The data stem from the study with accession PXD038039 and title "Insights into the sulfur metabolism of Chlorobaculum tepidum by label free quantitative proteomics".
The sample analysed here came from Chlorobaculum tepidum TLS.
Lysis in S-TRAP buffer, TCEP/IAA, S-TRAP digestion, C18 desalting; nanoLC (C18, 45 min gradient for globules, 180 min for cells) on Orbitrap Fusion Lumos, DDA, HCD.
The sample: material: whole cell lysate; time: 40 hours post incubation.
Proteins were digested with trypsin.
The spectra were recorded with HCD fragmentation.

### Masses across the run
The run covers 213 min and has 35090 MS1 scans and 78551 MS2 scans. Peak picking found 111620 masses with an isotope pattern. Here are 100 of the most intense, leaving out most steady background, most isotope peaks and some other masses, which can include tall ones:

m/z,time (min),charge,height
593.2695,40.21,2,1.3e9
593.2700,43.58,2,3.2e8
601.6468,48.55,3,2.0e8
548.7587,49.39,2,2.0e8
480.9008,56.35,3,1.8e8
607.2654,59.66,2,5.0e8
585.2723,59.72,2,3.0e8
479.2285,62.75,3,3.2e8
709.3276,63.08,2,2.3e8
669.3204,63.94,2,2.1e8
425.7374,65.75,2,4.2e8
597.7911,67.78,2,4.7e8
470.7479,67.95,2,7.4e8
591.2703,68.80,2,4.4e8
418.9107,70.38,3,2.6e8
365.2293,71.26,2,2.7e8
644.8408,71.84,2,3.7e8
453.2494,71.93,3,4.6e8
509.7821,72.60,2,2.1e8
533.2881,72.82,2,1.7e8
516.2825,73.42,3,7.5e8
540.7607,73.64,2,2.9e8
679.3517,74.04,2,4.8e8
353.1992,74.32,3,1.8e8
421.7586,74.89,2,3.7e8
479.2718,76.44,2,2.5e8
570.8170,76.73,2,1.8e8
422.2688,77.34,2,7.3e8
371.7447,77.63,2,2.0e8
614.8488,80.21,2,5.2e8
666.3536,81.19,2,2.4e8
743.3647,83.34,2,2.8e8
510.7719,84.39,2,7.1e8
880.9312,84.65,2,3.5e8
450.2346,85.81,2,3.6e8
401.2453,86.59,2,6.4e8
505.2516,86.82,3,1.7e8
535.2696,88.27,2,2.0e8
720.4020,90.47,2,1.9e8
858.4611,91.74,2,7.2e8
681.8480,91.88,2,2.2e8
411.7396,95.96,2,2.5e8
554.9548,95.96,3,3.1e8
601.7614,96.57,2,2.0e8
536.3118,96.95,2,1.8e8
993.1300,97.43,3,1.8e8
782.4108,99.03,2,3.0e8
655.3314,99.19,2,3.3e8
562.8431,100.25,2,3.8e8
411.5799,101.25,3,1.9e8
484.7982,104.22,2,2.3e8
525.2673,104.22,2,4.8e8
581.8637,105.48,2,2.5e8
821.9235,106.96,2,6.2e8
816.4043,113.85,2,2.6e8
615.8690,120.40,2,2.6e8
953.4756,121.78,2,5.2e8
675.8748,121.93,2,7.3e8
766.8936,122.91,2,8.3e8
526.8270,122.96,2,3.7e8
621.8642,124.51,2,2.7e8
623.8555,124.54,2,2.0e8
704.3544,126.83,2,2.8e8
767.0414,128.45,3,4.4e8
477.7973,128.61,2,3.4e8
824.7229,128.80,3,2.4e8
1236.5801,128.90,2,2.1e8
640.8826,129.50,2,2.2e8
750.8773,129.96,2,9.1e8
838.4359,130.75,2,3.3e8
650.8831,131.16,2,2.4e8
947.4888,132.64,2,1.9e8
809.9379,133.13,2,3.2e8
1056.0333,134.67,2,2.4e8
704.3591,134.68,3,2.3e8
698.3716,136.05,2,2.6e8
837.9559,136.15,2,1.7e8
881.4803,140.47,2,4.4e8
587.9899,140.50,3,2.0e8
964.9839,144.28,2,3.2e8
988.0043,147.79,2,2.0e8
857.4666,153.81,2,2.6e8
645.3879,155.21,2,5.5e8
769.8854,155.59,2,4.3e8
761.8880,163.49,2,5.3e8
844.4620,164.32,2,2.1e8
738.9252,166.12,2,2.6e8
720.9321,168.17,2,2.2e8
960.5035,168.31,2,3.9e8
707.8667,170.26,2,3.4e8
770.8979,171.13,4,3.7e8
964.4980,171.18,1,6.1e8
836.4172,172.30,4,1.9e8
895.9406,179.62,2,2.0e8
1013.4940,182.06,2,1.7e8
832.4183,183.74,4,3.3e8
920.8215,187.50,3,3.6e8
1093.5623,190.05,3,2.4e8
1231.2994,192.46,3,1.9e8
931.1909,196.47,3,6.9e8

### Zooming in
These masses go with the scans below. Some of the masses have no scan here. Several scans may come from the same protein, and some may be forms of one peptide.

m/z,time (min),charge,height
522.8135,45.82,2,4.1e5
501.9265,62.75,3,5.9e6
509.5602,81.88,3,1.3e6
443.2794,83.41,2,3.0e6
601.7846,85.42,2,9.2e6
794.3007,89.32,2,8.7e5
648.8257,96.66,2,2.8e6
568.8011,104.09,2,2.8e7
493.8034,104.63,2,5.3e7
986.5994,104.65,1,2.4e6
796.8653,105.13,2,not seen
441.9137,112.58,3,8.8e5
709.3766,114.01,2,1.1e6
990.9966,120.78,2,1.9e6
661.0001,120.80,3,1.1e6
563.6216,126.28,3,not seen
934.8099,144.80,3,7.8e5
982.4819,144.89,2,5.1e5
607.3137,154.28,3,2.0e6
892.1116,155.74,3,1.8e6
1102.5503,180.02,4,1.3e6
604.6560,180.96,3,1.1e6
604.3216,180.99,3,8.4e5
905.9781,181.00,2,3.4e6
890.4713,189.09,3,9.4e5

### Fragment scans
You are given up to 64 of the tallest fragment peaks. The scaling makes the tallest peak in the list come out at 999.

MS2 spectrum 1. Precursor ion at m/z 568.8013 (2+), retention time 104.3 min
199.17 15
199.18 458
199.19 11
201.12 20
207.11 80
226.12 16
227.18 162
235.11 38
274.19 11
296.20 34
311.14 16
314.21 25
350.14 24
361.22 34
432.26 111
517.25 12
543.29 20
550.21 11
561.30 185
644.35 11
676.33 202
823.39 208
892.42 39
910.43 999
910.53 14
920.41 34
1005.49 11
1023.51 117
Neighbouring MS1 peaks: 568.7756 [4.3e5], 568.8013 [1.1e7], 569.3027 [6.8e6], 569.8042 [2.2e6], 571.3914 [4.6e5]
Ions assigned: 274.19 is y_2, 361.22 is y_3, 432.26 is y_4, 561.30 is y_5, 676.33 is y_6, 823.39 is y_7, 910.43 is y_8, 1023.51 is y_9, 227.18 is b_2, 314.21 is b_3, 543.29 is y_5-H2O, 892.42 is y_8-H2O, 1005.49 is y_9-H2O, 296.20 is b_3-H2O, 199.18 is a_2, 201.12 is internal LS, 207.11 is internal SF-CO, 235.11 is internal SF, 350.14 is internal SFD
Candidate: LLSFDEASVR, 99%
Protein: DUF1207 domain-containing protein (CT1801, Q8KBI6)

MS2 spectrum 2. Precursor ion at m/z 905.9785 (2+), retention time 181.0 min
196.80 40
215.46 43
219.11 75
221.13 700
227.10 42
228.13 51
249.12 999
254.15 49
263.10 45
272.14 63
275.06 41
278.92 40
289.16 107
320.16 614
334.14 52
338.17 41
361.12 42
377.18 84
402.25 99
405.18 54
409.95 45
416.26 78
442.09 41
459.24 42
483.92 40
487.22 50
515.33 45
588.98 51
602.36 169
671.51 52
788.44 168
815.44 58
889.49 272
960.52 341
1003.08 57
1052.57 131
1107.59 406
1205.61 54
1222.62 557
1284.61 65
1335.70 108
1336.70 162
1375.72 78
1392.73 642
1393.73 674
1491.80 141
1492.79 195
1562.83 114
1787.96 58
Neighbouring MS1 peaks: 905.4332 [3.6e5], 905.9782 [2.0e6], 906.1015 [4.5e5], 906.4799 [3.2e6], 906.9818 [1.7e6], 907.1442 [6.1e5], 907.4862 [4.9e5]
Ions assigned: 289.16 is y_2, 402.25 is y_3, 515.33 is y_4, 602.36 is y_5, 788.44 is y_6, 889.49 is y_7, 960.52 is y_8, 1107.59 is y_9, 1222.62 is y_10, 1335.70 is y_11, 1392.73 is y_12, 1491.80 is y_13, 1562.83 is y_14, 249.12 is b_2, 320.16 is b_3, 272.14 is y_2-NH3, 1205.61 is y_10-NH3, 221.13 is a_2, 219.11 is internal FA, 228.13 is internal LN, 263.10 is internal DF, 334.14 is internal DFA, 1336.70 is y_11 M+1, 1393.73 is y_12 M+1, 1492.79 is y_13 M+1
Candidate: TFAVGIDFATWSLLNR, 99%
Protein: DUF1207 domain-containing protein (CT1801, Q8KBI6)

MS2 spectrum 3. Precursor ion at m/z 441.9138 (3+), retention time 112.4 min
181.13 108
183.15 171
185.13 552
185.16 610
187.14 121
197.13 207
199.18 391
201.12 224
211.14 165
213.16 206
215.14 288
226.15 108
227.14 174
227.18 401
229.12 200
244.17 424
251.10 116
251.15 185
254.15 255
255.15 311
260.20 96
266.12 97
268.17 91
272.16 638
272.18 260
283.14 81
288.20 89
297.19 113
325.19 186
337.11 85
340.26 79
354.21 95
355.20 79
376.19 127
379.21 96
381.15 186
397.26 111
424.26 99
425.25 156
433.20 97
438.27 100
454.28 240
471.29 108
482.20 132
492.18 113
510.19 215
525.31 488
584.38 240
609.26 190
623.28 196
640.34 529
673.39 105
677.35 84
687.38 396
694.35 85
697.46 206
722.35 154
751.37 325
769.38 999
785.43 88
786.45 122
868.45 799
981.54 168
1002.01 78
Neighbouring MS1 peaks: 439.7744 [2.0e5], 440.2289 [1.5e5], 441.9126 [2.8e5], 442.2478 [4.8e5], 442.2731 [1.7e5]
Ions assigned: 260.20 is y_2, 397.26 is y_3, 454.28 is y_4, 525.31 is y_5, 640.34 is y_6, 769.38 is y_7, 868.45 is y_8, 981.54 is y_9, 185.13 is b_2, 272.16 is b_3, 751.37 is y_7-H2O, 376.19 is y_7-H2O 2+, 254.15 is b_3-H2O, 325.19 is b_4-H2O, 438.27 is b_5-H2O, 244.17 is a_3, 185.16 is internal LV-CO, 201.12 is internal LS, 213.16 is internal LV, 229.12 is internal VE, 251.15 is internal HL, 266.12 is internal AGH, 379.21 is internal AGHL, 381.15 is internal DAGH
Candidate: ALSALVEDAGHLK, 99%
Protein: 3-deoxy-D-manno-octulosonic acid transferase (kdtA, Q8KET9)

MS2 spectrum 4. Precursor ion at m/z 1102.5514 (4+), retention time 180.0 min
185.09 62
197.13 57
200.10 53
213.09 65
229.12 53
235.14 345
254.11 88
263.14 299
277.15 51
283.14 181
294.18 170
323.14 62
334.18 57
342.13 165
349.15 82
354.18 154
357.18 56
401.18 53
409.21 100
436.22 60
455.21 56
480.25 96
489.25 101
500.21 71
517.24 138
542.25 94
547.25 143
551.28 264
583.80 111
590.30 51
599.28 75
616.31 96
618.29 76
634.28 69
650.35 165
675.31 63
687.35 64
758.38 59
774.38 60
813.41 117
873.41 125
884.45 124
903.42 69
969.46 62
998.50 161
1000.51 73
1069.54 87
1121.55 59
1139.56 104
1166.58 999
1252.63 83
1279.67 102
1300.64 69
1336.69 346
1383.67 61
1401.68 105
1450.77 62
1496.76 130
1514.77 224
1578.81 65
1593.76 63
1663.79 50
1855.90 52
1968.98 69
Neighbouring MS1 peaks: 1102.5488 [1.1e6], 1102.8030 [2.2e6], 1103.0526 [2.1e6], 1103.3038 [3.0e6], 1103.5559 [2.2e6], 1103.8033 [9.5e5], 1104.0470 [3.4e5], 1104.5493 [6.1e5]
Ions assigned: 294.18 is y_2, 409.21 is y_3, 480.25 is y_4, 551.28 is y_5, 650.35 is y_6, 813.41 is y_7, 884.45 is y_8, 998.50 is y_9, 1069.54 is y_10, 1166.58 is y_11, 583.80 is y_11 2+, 1279.67 is y_12, 1336.69 is y_13, 1578.81 is y_15, 263.14 is b_2, 1000.51 is b_8, 1300.64 is b_10, 1401.68 is b_11, 1514.77 is b_12, 1855.90 is b_15, 1968.98 is b_16, 277.15 is y_2-NH3, 1383.67 is b_11-H2O, 1496.76 is b_12-H2O, 235.14 is a_2, 185.09 is internal SP, 200.10 is internal QA, 213.09 is internal PD, 229.12 is internal VE, 283.14 is internal PAN, 334.18 is internal YLG, 342.13 is internal PDE, 349.15 is internal GYQ, 354.18 is internal PANA, 357.18 is internal AGVE, 455.21 is internal LPDE, 517.24 is internal PANAY, 542.25 is internal PDEIS, 547.25 is internal PSSFQ, 616.31 is internal PANAYV, 618.29 is internal PSSFQA
Candidate: VYLGYQYLYHTLPDEISPSSFQAGVEIGLPANAYVAADFK, 99%
Protein: DUF1207 domain-containing protein (CT1801, Q8KBI6)

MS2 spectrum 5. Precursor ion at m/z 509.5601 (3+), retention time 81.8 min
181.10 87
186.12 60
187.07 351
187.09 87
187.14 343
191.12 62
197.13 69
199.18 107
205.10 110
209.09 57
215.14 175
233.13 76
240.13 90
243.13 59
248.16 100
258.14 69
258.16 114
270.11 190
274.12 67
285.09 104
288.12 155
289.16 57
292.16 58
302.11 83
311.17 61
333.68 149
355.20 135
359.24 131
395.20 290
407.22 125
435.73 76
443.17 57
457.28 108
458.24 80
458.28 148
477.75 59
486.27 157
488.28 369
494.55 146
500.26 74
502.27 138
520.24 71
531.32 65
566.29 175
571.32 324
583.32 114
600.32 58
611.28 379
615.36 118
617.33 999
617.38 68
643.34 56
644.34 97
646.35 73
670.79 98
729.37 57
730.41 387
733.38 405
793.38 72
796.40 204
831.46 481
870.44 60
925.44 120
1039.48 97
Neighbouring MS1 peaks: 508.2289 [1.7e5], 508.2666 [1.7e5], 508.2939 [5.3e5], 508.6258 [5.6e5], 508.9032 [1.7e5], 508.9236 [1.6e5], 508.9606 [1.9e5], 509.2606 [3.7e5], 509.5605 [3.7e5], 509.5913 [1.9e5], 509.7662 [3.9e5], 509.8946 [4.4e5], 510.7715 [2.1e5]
Ions assigned: 395.20 is y_3, 611.28 is y_5, 796.40 is y_7, 925.44 is y_8, 1039.48 is y_9, 520.24 is y_9 2+, 670.79 is y_11 2+, 302.11 is b_2, 274.12 is a_2
Candidate: WDWNEGKTDGYR, 90%
Protein: DUF1207 domain-containing protein (CT1801, Q8KBI6)

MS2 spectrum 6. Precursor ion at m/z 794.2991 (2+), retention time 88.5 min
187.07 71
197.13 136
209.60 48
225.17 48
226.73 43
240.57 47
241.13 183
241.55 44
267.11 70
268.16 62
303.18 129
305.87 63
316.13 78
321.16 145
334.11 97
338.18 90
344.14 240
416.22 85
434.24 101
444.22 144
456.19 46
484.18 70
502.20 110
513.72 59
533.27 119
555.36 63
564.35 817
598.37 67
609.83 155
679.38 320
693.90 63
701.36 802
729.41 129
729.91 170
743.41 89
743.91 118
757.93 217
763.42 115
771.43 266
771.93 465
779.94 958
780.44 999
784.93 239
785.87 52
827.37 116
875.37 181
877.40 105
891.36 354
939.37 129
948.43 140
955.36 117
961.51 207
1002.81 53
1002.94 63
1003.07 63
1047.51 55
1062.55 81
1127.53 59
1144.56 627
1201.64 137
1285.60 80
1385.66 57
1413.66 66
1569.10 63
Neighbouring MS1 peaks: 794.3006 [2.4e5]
Ions assigned: no ion series assigned
Candidate: no reliable match

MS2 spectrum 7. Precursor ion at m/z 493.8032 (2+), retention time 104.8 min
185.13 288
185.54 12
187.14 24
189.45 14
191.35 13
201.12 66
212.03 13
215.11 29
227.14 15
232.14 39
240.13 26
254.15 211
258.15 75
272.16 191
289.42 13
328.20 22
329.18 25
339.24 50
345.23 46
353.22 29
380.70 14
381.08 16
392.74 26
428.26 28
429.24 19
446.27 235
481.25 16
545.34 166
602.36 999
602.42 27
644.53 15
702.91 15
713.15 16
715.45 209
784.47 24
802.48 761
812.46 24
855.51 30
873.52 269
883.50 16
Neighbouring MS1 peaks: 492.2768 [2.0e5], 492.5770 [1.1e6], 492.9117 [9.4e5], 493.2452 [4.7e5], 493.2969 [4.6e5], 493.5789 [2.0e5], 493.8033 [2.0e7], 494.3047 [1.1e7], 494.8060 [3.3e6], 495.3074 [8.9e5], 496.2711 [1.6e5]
Ions assigned: 232.14 is y_2, 345.23 is y_3, 446.27 is y_4, 545.34 is y_5, 602.36 is y_6, 715.45 is y_7, 802.48 is y_8, 873.52 is y_9, 185.13 is b_2, 272.16 is b_3, 215.11 is y_2-NH3, 328.20 is y_3-NH3, 428.26 is y_4-H2O, 429.24 is y_4-NH3, 784.47 is y_8-H2O, 392.74 is y_8-H2O 2+, 855.51 is y_9-H2O, 254.15 is b_3-H2O, 201.12 is internal SL, 240.13 is internal SLG-H2O, 258.15 is internal SLG, 329.18 is internal ASLG
Candidate: LASLGVTLGR, 99%
Protein: Photosystem P840 reaction center iron-sulfur protein (pscB, Q8KAY1)

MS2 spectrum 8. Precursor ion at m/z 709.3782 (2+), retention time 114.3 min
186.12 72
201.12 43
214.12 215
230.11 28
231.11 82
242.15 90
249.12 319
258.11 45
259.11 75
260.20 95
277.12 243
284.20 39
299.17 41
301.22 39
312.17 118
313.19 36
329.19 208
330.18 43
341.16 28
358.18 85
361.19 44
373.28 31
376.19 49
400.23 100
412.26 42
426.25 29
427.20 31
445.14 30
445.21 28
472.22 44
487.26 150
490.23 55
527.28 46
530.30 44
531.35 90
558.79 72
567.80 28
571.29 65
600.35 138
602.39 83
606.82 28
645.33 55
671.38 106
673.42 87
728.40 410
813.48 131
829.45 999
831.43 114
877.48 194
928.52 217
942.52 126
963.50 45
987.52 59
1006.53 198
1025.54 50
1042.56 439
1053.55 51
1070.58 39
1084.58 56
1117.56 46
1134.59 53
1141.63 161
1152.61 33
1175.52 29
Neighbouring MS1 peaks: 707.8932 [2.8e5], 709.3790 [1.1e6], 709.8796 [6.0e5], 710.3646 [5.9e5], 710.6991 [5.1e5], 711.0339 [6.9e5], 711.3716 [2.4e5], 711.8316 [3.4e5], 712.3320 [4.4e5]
Ions assigned: 329.19 is y_3, 400.23 is y_4, 487.26 is y_5, 600.35 is y_6, 671.38 is y_7, 728.40 is y_8, 829.45 is y_9, 928.52 is y_10, 1042.56 is y_11, 1141.63 is y_12, 277.12 is b_2, 376.19 is b_3, 490.23 is b_4, 312.17 is y_3-NH3, 1025.54 is y_11-NH3, 259.11 is b_2-H2O, 358.18 is b_3-H2O, 472.22 is b_4-H2O, 571.29 is b_5-H2O, 249.12 is a_2, 186.12 is internal VN-CO, 201.12 is internal VT, 214.12 is internal VN, 230.11 is internal TGA, 242.15 is internal GAL, 313.19 is internal VNV, 361.19 is internal FVN
Candidate: EFVNVTGALSAPGR, 99%
Protein: DUF1207 domain-containing protein (CT1801, Q8KBI6)
Another precursor seems to contribute: LGLQEGM[+15.9949]AASAIIK [z=2] - 260.20 is y_2, 284.20 is b_3, 373.28 is y_3, 412.26 is b_4, 531.35 is y_5, 602.39 is y_6, 673.42 is y_7, 877.48 is y_9, 1006.53 is y_10, 1134.59 is y_11

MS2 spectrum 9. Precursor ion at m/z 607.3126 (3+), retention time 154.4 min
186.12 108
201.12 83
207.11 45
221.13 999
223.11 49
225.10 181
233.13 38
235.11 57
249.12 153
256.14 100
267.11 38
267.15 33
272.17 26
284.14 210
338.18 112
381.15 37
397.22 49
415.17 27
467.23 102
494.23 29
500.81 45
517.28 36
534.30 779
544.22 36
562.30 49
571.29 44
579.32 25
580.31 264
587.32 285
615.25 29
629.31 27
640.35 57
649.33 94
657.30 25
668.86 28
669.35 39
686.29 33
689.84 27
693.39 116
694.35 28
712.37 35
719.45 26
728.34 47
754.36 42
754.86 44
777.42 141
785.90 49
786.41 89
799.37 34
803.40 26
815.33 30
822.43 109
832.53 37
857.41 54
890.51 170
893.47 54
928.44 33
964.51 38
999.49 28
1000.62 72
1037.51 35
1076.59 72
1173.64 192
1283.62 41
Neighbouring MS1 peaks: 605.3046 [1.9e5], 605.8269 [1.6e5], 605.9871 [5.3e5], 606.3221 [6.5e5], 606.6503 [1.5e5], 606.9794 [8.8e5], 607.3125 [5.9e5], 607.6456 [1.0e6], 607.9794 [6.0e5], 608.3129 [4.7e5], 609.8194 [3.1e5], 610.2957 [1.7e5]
Ions assigned: no ion series assigned
Candidate: no peptide assigned
Part of the spectrum fits: TFFSYPWIKDPYVR [z=3] - 249.12 is b_2, 534.30 is y_4, 649.33 is y_5, 777.42 is y_6, 890.51 is y_7, 1076.59 is y_8, 1173.64 is y_9

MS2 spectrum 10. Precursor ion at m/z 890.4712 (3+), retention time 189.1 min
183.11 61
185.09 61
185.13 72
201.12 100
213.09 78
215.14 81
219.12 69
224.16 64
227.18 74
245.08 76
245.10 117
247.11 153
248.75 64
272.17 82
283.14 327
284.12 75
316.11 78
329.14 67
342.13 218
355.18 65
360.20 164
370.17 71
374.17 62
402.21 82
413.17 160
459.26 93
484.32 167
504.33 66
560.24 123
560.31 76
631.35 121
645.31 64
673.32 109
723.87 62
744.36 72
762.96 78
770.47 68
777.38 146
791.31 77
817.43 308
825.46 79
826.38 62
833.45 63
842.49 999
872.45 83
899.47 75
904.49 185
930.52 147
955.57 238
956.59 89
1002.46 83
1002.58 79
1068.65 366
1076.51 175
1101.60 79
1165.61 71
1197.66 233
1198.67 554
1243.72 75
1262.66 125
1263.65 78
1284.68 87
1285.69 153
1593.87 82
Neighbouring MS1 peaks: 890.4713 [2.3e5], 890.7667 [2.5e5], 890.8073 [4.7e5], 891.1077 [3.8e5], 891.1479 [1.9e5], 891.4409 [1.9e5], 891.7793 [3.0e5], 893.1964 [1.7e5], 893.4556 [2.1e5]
Ions assigned: 842.49 is y_7, 955.57 is y_8, 1068.65 is y_9, 247.11 is b_2, 360.20 is b_3, 459.26 is b_4, 1076.51 is b_10, 825.46 is y_7-NH3, 183.11 is b_2-CH4SO, 219.12 is a_2, 316.11 is internal DEA, 342.13 is internal EPD, 355.18 is internal PAW, 413.17 is internal PDEA
Candidate: M[+15.9949]VLVGGSTWEPDEAILIPAWLSLR, 90%
Protein: 3-deoxy-D-manno-octulosonic acid transferase (kdtA, Q8KET9)

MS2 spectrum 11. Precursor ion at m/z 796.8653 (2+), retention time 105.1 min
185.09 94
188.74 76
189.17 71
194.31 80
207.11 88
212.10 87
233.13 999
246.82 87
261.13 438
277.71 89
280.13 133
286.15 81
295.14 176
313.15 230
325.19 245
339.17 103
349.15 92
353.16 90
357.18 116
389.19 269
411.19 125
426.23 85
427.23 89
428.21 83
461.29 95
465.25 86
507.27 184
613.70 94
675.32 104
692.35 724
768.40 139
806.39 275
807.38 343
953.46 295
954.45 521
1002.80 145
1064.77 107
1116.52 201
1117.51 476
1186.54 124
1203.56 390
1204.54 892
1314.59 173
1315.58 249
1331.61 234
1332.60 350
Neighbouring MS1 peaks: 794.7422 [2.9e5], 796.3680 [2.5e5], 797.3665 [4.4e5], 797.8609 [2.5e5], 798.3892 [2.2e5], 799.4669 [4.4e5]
Ions assigned: no ion series assigned
Candidate: unassigned
Part of the spectrum fits: M[+15.9949]LQSYFNGQGFQR [z=2] - 261.13 is b_2, 389.19 is b_3, 507.27 is y_4, 692.35 is y_6, 806.39 is y_7, 953.46 is y_8, 1116.52 is y_9, 1203.56 is y_10, 1331.61 is y_11

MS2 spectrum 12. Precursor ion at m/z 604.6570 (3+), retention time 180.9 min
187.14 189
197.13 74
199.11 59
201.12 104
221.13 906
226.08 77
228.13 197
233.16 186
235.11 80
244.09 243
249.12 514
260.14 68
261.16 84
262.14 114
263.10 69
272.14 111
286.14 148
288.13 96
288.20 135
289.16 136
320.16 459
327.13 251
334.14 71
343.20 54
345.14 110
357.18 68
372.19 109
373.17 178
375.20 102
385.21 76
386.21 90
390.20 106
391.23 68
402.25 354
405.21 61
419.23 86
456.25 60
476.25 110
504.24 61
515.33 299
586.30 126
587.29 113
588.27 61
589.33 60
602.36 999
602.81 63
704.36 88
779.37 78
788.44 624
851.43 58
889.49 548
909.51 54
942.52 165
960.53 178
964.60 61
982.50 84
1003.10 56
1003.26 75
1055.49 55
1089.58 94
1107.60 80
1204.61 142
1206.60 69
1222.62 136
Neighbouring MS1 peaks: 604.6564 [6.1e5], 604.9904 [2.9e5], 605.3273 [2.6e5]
Ions assigned: 289.16 is y_2, 402.25 is y_3, 515.33 is y_4, 602.36 is y_5, 788.44 is y_6, 889.49 is y_7, 960.53 is y_8, 1107.60 is y_9, 1222.62 is y_10, 249.12 is b_2, 320.16 is b_3, 419.23 is b_4, 476.25 is b_5, 589.33 is b_6, 704.36 is b_7, 851.43 is b_8, 272.14 is y_2-NH3, 386.21 is y_6-NH3 2+, 942.52 is y_8-H2O, 1089.58 is y_9-H2O, 1204.61 is y_10-H2O, 602.81 is y_10-H2O 2+, 221.13 is a_2, 391.23 is a_4, 201.12 is internal SL, 228.13 is internal LN, 235.11 is internal DF-CO, 260.14 is internal TW-CO, 263.10 is internal DF, 286.14 is internal GID, 288.13 is internal TW, 334.14 is internal DFA, 375.20 is internal FAVG, 385.21 is internal VGID
Candidate: TFAVGIDFATWSLLNR via the M+1 peak, 99%
Protein: DUF1207 domain-containing protein (CT1801, Q8KBI6)

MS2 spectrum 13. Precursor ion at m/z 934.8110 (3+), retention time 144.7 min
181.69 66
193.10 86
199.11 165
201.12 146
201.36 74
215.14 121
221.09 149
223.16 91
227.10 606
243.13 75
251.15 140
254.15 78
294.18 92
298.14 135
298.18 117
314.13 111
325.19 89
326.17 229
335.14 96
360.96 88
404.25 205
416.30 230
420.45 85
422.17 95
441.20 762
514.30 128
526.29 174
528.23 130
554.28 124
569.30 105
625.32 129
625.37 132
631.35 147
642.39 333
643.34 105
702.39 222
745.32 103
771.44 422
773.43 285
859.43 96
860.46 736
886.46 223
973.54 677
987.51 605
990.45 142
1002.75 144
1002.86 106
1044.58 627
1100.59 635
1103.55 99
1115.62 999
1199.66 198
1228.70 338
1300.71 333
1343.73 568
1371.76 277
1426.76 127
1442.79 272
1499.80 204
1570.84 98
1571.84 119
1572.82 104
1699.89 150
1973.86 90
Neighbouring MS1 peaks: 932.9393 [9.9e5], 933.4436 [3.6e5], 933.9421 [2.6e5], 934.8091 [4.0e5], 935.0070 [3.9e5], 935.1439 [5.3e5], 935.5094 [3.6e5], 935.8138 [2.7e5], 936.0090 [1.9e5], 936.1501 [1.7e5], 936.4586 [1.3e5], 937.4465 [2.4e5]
Ions assigned: 416.30 is y_3, 642.39 is y_5, 771.44 is y_6, 886.46 is y_7, 987.51 is y_8, 1100.59 is y_9, 1199.66 is y_10, 1300.71 is y_11, 1371.76 is y_12, 1442.79 is y_13, 1499.80 is y_14, 1570.84 is y_15, 1699.89 is y_16, 221.09 is b_2, 335.14 is b_3, 422.17 is b_4, 990.45 is b_10, 1103.55 is b_11, 625.37 is y_5-NH3, 193.10 is a_2, 298.14 is internal PEA, 314.13 is internal SPE, 569.30 is internal PEATGL, 1571.84 is y_15 M+1
Candidate: YGNSPEATGLIEAGAATVITDEPELRK, 99%
Protein: 3-deoxy-D-manno-octulosonic acid transferase (kdtA, Q8KET9)

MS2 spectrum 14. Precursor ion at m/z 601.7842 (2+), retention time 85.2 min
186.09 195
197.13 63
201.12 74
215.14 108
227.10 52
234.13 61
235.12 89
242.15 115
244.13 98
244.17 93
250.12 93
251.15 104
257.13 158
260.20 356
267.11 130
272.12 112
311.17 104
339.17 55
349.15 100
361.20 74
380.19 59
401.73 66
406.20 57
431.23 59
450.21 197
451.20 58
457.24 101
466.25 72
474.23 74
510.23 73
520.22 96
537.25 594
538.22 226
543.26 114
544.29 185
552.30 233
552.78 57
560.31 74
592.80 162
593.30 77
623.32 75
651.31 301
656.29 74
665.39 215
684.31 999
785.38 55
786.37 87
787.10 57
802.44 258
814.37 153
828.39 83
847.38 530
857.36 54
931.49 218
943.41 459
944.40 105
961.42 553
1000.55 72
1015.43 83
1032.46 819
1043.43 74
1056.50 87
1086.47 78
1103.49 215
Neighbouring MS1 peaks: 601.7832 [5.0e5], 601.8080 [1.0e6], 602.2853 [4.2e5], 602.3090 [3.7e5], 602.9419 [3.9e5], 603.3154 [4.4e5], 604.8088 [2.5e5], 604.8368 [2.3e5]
Ions assigned: 450.21 is y_4, 537.25 is y_5, 684.31 is y_6, 847.38 is y_7, 961.42 is y_8, 1032.46 is y_9, 1103.49 is y_10, 242.15 is b_3, 520.22 is y_5-NH3, 943.41 is y_8-H2O, 1015.43 is y_9-NH3, 1086.47 is y_10-NH3, 339.17 is b_4-NH3, 186.09 is internal AN, 257.13 is internal AAN, 349.15 is internal ANY
Candidate: VAANYFSGMSR, 99%
Protein: DUF1207 domain-containing protein (CT1801, Q8KBI6)

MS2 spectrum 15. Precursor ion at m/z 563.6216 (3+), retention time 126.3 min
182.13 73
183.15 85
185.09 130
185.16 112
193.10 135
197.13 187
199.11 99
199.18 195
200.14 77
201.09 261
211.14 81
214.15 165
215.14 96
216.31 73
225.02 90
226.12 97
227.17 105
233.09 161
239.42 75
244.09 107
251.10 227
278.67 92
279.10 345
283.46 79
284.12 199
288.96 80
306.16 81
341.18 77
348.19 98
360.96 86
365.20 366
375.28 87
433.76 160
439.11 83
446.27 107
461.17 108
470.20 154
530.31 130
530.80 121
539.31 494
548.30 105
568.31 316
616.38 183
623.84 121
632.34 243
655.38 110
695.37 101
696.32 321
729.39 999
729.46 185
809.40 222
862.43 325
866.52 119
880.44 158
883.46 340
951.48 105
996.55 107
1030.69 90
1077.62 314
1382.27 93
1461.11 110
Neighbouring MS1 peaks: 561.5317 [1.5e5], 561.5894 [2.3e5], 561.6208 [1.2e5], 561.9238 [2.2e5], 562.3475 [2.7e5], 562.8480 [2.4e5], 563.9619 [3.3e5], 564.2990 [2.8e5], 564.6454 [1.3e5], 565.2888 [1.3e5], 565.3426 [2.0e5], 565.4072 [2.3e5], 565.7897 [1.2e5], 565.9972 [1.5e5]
Ions assigned: 616.38 is y_5, 729.46 is y_6, 866.52 is y_7, 433.76 is y_7 2+, 1077.62 is y_9, 539.31 is y_9 2+, 632.34 is y_10 2+, 279.10 is b_2, 200.14 is y_3-NH3 2+, 530.31 is y_9-H2O 2+, 530.80 is y_9-NH3 2+, 623.84 is y_10-NH3 2+, 251.10 is a_2
Candidate: YDFWPNHLEAIRK, 99%
Protein: 3-deoxy-D-manno-octulosonic acid transferase (kdtA, Q8KET9)

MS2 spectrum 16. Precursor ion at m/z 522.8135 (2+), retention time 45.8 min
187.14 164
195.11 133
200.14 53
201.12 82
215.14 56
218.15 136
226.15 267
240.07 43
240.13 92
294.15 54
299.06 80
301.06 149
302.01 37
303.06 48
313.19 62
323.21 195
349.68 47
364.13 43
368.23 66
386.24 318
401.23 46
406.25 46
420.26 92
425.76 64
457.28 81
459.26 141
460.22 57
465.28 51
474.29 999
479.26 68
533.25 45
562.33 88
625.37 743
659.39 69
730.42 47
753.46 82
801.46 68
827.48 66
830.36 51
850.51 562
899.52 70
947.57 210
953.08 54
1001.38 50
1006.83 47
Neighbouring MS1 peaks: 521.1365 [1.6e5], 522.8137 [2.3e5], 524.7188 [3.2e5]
Ions assigned: 218.15 is y_2, 386.24 is y_4, 457.28 is y_5, 625.37 is y_7, 313.19 is y_7 2+, 753.46 is y_8, 850.51 is y_9, 425.76 is y_9 2+, 947.57 is y_10, 474.29 is y_10 2+, 195.11 is b_2, 420.26 is b_4, 659.39 is b_7, 827.48 is b_9, 200.14 is y_2-H2O, 201.12 is y_2-NH3, 368.23 is y_4-H2O, 226.15 is internal PK, 240.13 is internal PAA, 323.21 is internal PPK, 465.28 is internal PKPAA, 479.26 is internal PAAPAA, 562.33 is internal PPKPAA
Candidate: PPPKPAAPAAK, 99%
Protein: Photosystem P840 reaction center iron-sulfur protein (pscB, Q8KAY1)

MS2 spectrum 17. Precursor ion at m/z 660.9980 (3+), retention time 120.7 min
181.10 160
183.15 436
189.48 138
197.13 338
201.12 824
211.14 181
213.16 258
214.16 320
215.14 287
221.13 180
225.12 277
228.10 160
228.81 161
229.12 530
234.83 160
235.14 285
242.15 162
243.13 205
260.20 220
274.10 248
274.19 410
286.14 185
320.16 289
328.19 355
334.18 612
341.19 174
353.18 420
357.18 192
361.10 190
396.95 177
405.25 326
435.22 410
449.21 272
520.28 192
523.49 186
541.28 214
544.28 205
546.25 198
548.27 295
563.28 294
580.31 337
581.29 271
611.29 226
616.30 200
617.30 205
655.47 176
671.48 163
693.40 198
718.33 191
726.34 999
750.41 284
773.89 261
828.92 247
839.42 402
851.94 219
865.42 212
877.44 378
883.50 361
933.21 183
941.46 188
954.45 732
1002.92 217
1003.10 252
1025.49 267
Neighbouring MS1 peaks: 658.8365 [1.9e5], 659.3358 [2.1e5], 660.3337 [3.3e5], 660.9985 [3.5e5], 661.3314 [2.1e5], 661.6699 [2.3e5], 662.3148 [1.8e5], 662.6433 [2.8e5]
Ions assigned: 435.22 is y_4, 563.28 is y_5, 726.34 is y_6, 839.42 is y_7, 954.45 is y_8, 1025.49 is y_9, 242.15 is b_2, 546.25 is y_5-NH3, 225.12 is b_2-NH3, 353.18 is b_3-NH3, 580.31 is b_5-H2O, 581.29 is b_5-NH3, 693.40 is b_6-H2O, 750.41 is b_7-H2O, 214.16 is a_2, 274.10 is internal SAD, 286.14 is internal DIG, 357.18 is internal QLD
Candidate: QLQLDIGTSADLYQNSSK, 90%
Protein: DUF1207 domain-containing protein (CT1801, Q8KBI6)

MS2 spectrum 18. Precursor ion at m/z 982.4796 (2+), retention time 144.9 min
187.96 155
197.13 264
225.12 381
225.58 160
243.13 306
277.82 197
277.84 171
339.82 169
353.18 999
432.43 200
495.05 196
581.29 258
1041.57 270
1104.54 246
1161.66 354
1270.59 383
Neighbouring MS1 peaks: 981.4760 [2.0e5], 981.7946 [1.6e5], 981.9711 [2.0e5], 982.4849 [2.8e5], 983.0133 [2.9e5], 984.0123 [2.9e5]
Ions assigned: 1270.59 is y_12, 225.12 is b_2, 353.18 is b_3, 581.29 is b_5, 197.13 is a_2
Candidate: [-17.0265]-QLQLDIGTSADLYQNSSK, 60%
Protein: DUF1207 domain-containing protein (CT1801, Q8KBI6), if the peptide is right

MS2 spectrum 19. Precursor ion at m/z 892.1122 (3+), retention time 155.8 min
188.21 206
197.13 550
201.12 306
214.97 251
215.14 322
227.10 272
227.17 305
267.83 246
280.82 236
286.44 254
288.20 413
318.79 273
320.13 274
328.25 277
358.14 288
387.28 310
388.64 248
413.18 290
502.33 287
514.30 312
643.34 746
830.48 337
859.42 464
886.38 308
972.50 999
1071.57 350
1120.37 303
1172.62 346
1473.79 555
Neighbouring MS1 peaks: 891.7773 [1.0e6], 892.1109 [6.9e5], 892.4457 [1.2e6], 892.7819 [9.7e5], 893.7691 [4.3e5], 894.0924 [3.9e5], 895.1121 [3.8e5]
Compared with scan 13, the neutral mass is about 128.10 Da lighter. Shifted by that mass: scan 13's y_3 to 288.20 (y_2 here), y_5 to 514.30 (y_4 here), y_6 to 643.34 (y_5 here), y_8 to 859.42 (y_7 here), y_9 to 972.50 (y_8 here).
Ions assigned: 288.20 is y_2, 514.30 is y_4, 643.34 is y_5, 859.42 is y_7, 972.50 is y_8, 1071.57 is y_9, 1172.62 is y_10
Candidate: YGNSPEATGLIEAGAATVITDEPELR, 90%
Protein: 3-deoxy-D-manno-octulosonic acid transferase (kdtA, Q8KET9)

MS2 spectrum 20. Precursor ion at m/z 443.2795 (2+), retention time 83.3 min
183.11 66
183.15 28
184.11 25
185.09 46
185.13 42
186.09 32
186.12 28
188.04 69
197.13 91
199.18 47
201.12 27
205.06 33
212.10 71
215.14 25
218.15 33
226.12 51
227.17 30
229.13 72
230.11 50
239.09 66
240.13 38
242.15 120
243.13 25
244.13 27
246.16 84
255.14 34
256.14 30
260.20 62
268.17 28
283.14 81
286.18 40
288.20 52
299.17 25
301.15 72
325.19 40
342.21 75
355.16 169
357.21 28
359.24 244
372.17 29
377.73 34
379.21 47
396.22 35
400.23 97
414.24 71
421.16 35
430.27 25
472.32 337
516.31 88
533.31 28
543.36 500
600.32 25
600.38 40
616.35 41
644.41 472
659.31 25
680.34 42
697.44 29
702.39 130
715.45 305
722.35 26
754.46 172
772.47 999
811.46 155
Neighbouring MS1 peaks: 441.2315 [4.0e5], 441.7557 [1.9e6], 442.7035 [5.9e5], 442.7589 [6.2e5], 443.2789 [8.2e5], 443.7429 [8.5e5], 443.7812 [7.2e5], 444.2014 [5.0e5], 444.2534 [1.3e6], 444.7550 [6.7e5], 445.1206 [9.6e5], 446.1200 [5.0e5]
Ions assigned: 246.16 is y_2, 359.24 is y_3, 472.32 is y_4, 543.36 is y_5, 644.41 is y_6, 715.45 is y_7, 772.47 is y_8, 242.15 is b_3, 414.24 is b_5, 229.13 is y_2-NH3, 342.21 is y_3-NH3, 697.44 is y_7-H2O, 754.46 is y_8-H2O, 377.73 is y_8-H2O 2+, 325.19 is b_4-H2O, 396.22 is b_5-H2O, 185.13 is internal AI, 199.18 is internal II-CO, 212.10 is internal GAT-H2O, 226.12 is internal ATA-H2O, 227.17 is internal II, 230.11 is internal GAT, 244.13 is internal ATA, 268.17 is internal TAI-H2O, 286.18 is internal TAI, 301.15 is internal GATA, 357.21 is internal ATAI
Candidate: LGATAIIAR, 99%
Protein: 3-deoxy-D-manno-octulosonic acid transferase (kdtA, Q8KET9)

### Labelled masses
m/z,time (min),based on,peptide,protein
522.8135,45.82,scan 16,PPPKPAAPAAK,pscB
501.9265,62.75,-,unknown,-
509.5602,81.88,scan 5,WDWNEGKTDGYR,DUF1207 domain-containing protein (Q8KBI6)
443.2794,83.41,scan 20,LGATAIIAR,kdtA
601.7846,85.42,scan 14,VAANYFSGMSR,DUF1207 domain-containing protein (Q8KBI6)
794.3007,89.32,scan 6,unknown,-
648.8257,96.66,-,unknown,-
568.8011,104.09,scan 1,LLSFDEASVR,DUF1207 domain-containing protein (Q8KBI6)
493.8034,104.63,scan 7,LASLGVTLGR,pscB
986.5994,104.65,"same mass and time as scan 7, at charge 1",LASLGVTLGR,pscB
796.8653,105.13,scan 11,unknown,-
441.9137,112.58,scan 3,ALSALVEDAGHLK,kdtA
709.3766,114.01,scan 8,EFVNVTGALSAPGR,DUF1207 domain-containing protein (Q8KBI6)
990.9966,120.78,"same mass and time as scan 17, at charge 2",QLQLDIGTSADLYQNSSK,DUF1207 domain-containing protein (Q8KBI6)
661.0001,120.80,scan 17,QLQLDIGTSADLYQNSSK,DUF1207 domain-containing protein (Q8KBI6)
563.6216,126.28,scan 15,YDFWPNHLEAIRK,kdtA
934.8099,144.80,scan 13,YGNSPEATGLIEAGAATVITDEPELRK,kdtA
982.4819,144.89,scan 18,[-17.0265]-QLQLDIGTSADLYQNSSK (uncertain),"DUF1207 domain-containing protein (Q8KBI6), if the peptide is right"
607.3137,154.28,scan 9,unknown,-
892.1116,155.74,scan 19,YGNSPEATGLIEAGAATVITDEPELR,kdtA
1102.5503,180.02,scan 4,VYLGYQYLYHTLPDEISPSSFQAGVEIGLPANAYVAADFK,DUF1207 domain-containing protein (Q8KBI6)
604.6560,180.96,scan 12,TFAVGIDFATWSLLNR via the M+1 peak,DUF1207 domain-containing protein (Q8KBI6)
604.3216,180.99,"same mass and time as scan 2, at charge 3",TFAVGIDFATWSLLNR,DUF1207 domain-containing protein (Q8KBI6)
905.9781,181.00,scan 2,TFAVGIDFATWSLLNR,DUF1207 domain-containing protein (Q8KBI6)
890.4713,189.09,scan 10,M[+15.9949]VLVGGSTWEPDEAILIPAWLSLR,kdtA

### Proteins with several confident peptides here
- Scans 1, 2, 4, 5, 8, 12, 14 and 17: 7 peptides of DUF1207 domain-containing protein (CT1801, Q8KBI6). These scans cover residues 61-94, 123-132, 170-183, 185-224, 229-240 and 261-271 of its 291 residues. Scan 18 may belong here too.
- Scans 3, 10, 13, 15, 19 and 20: 6 peptides of 3-deoxy-D-manno-octulosonic acid transferase (kdtA, Q8KET9). These scans cover residues 137-149, 239-262, 357-396 and 410-418 of its 428 residues.
- Scans 7 and 16: 2 peptides of Photosystem P840 reaction center iron-sulfur protein (pscB, Q8KAY1). These scans cover residues 63-72 and 90-100 of its 231 residues.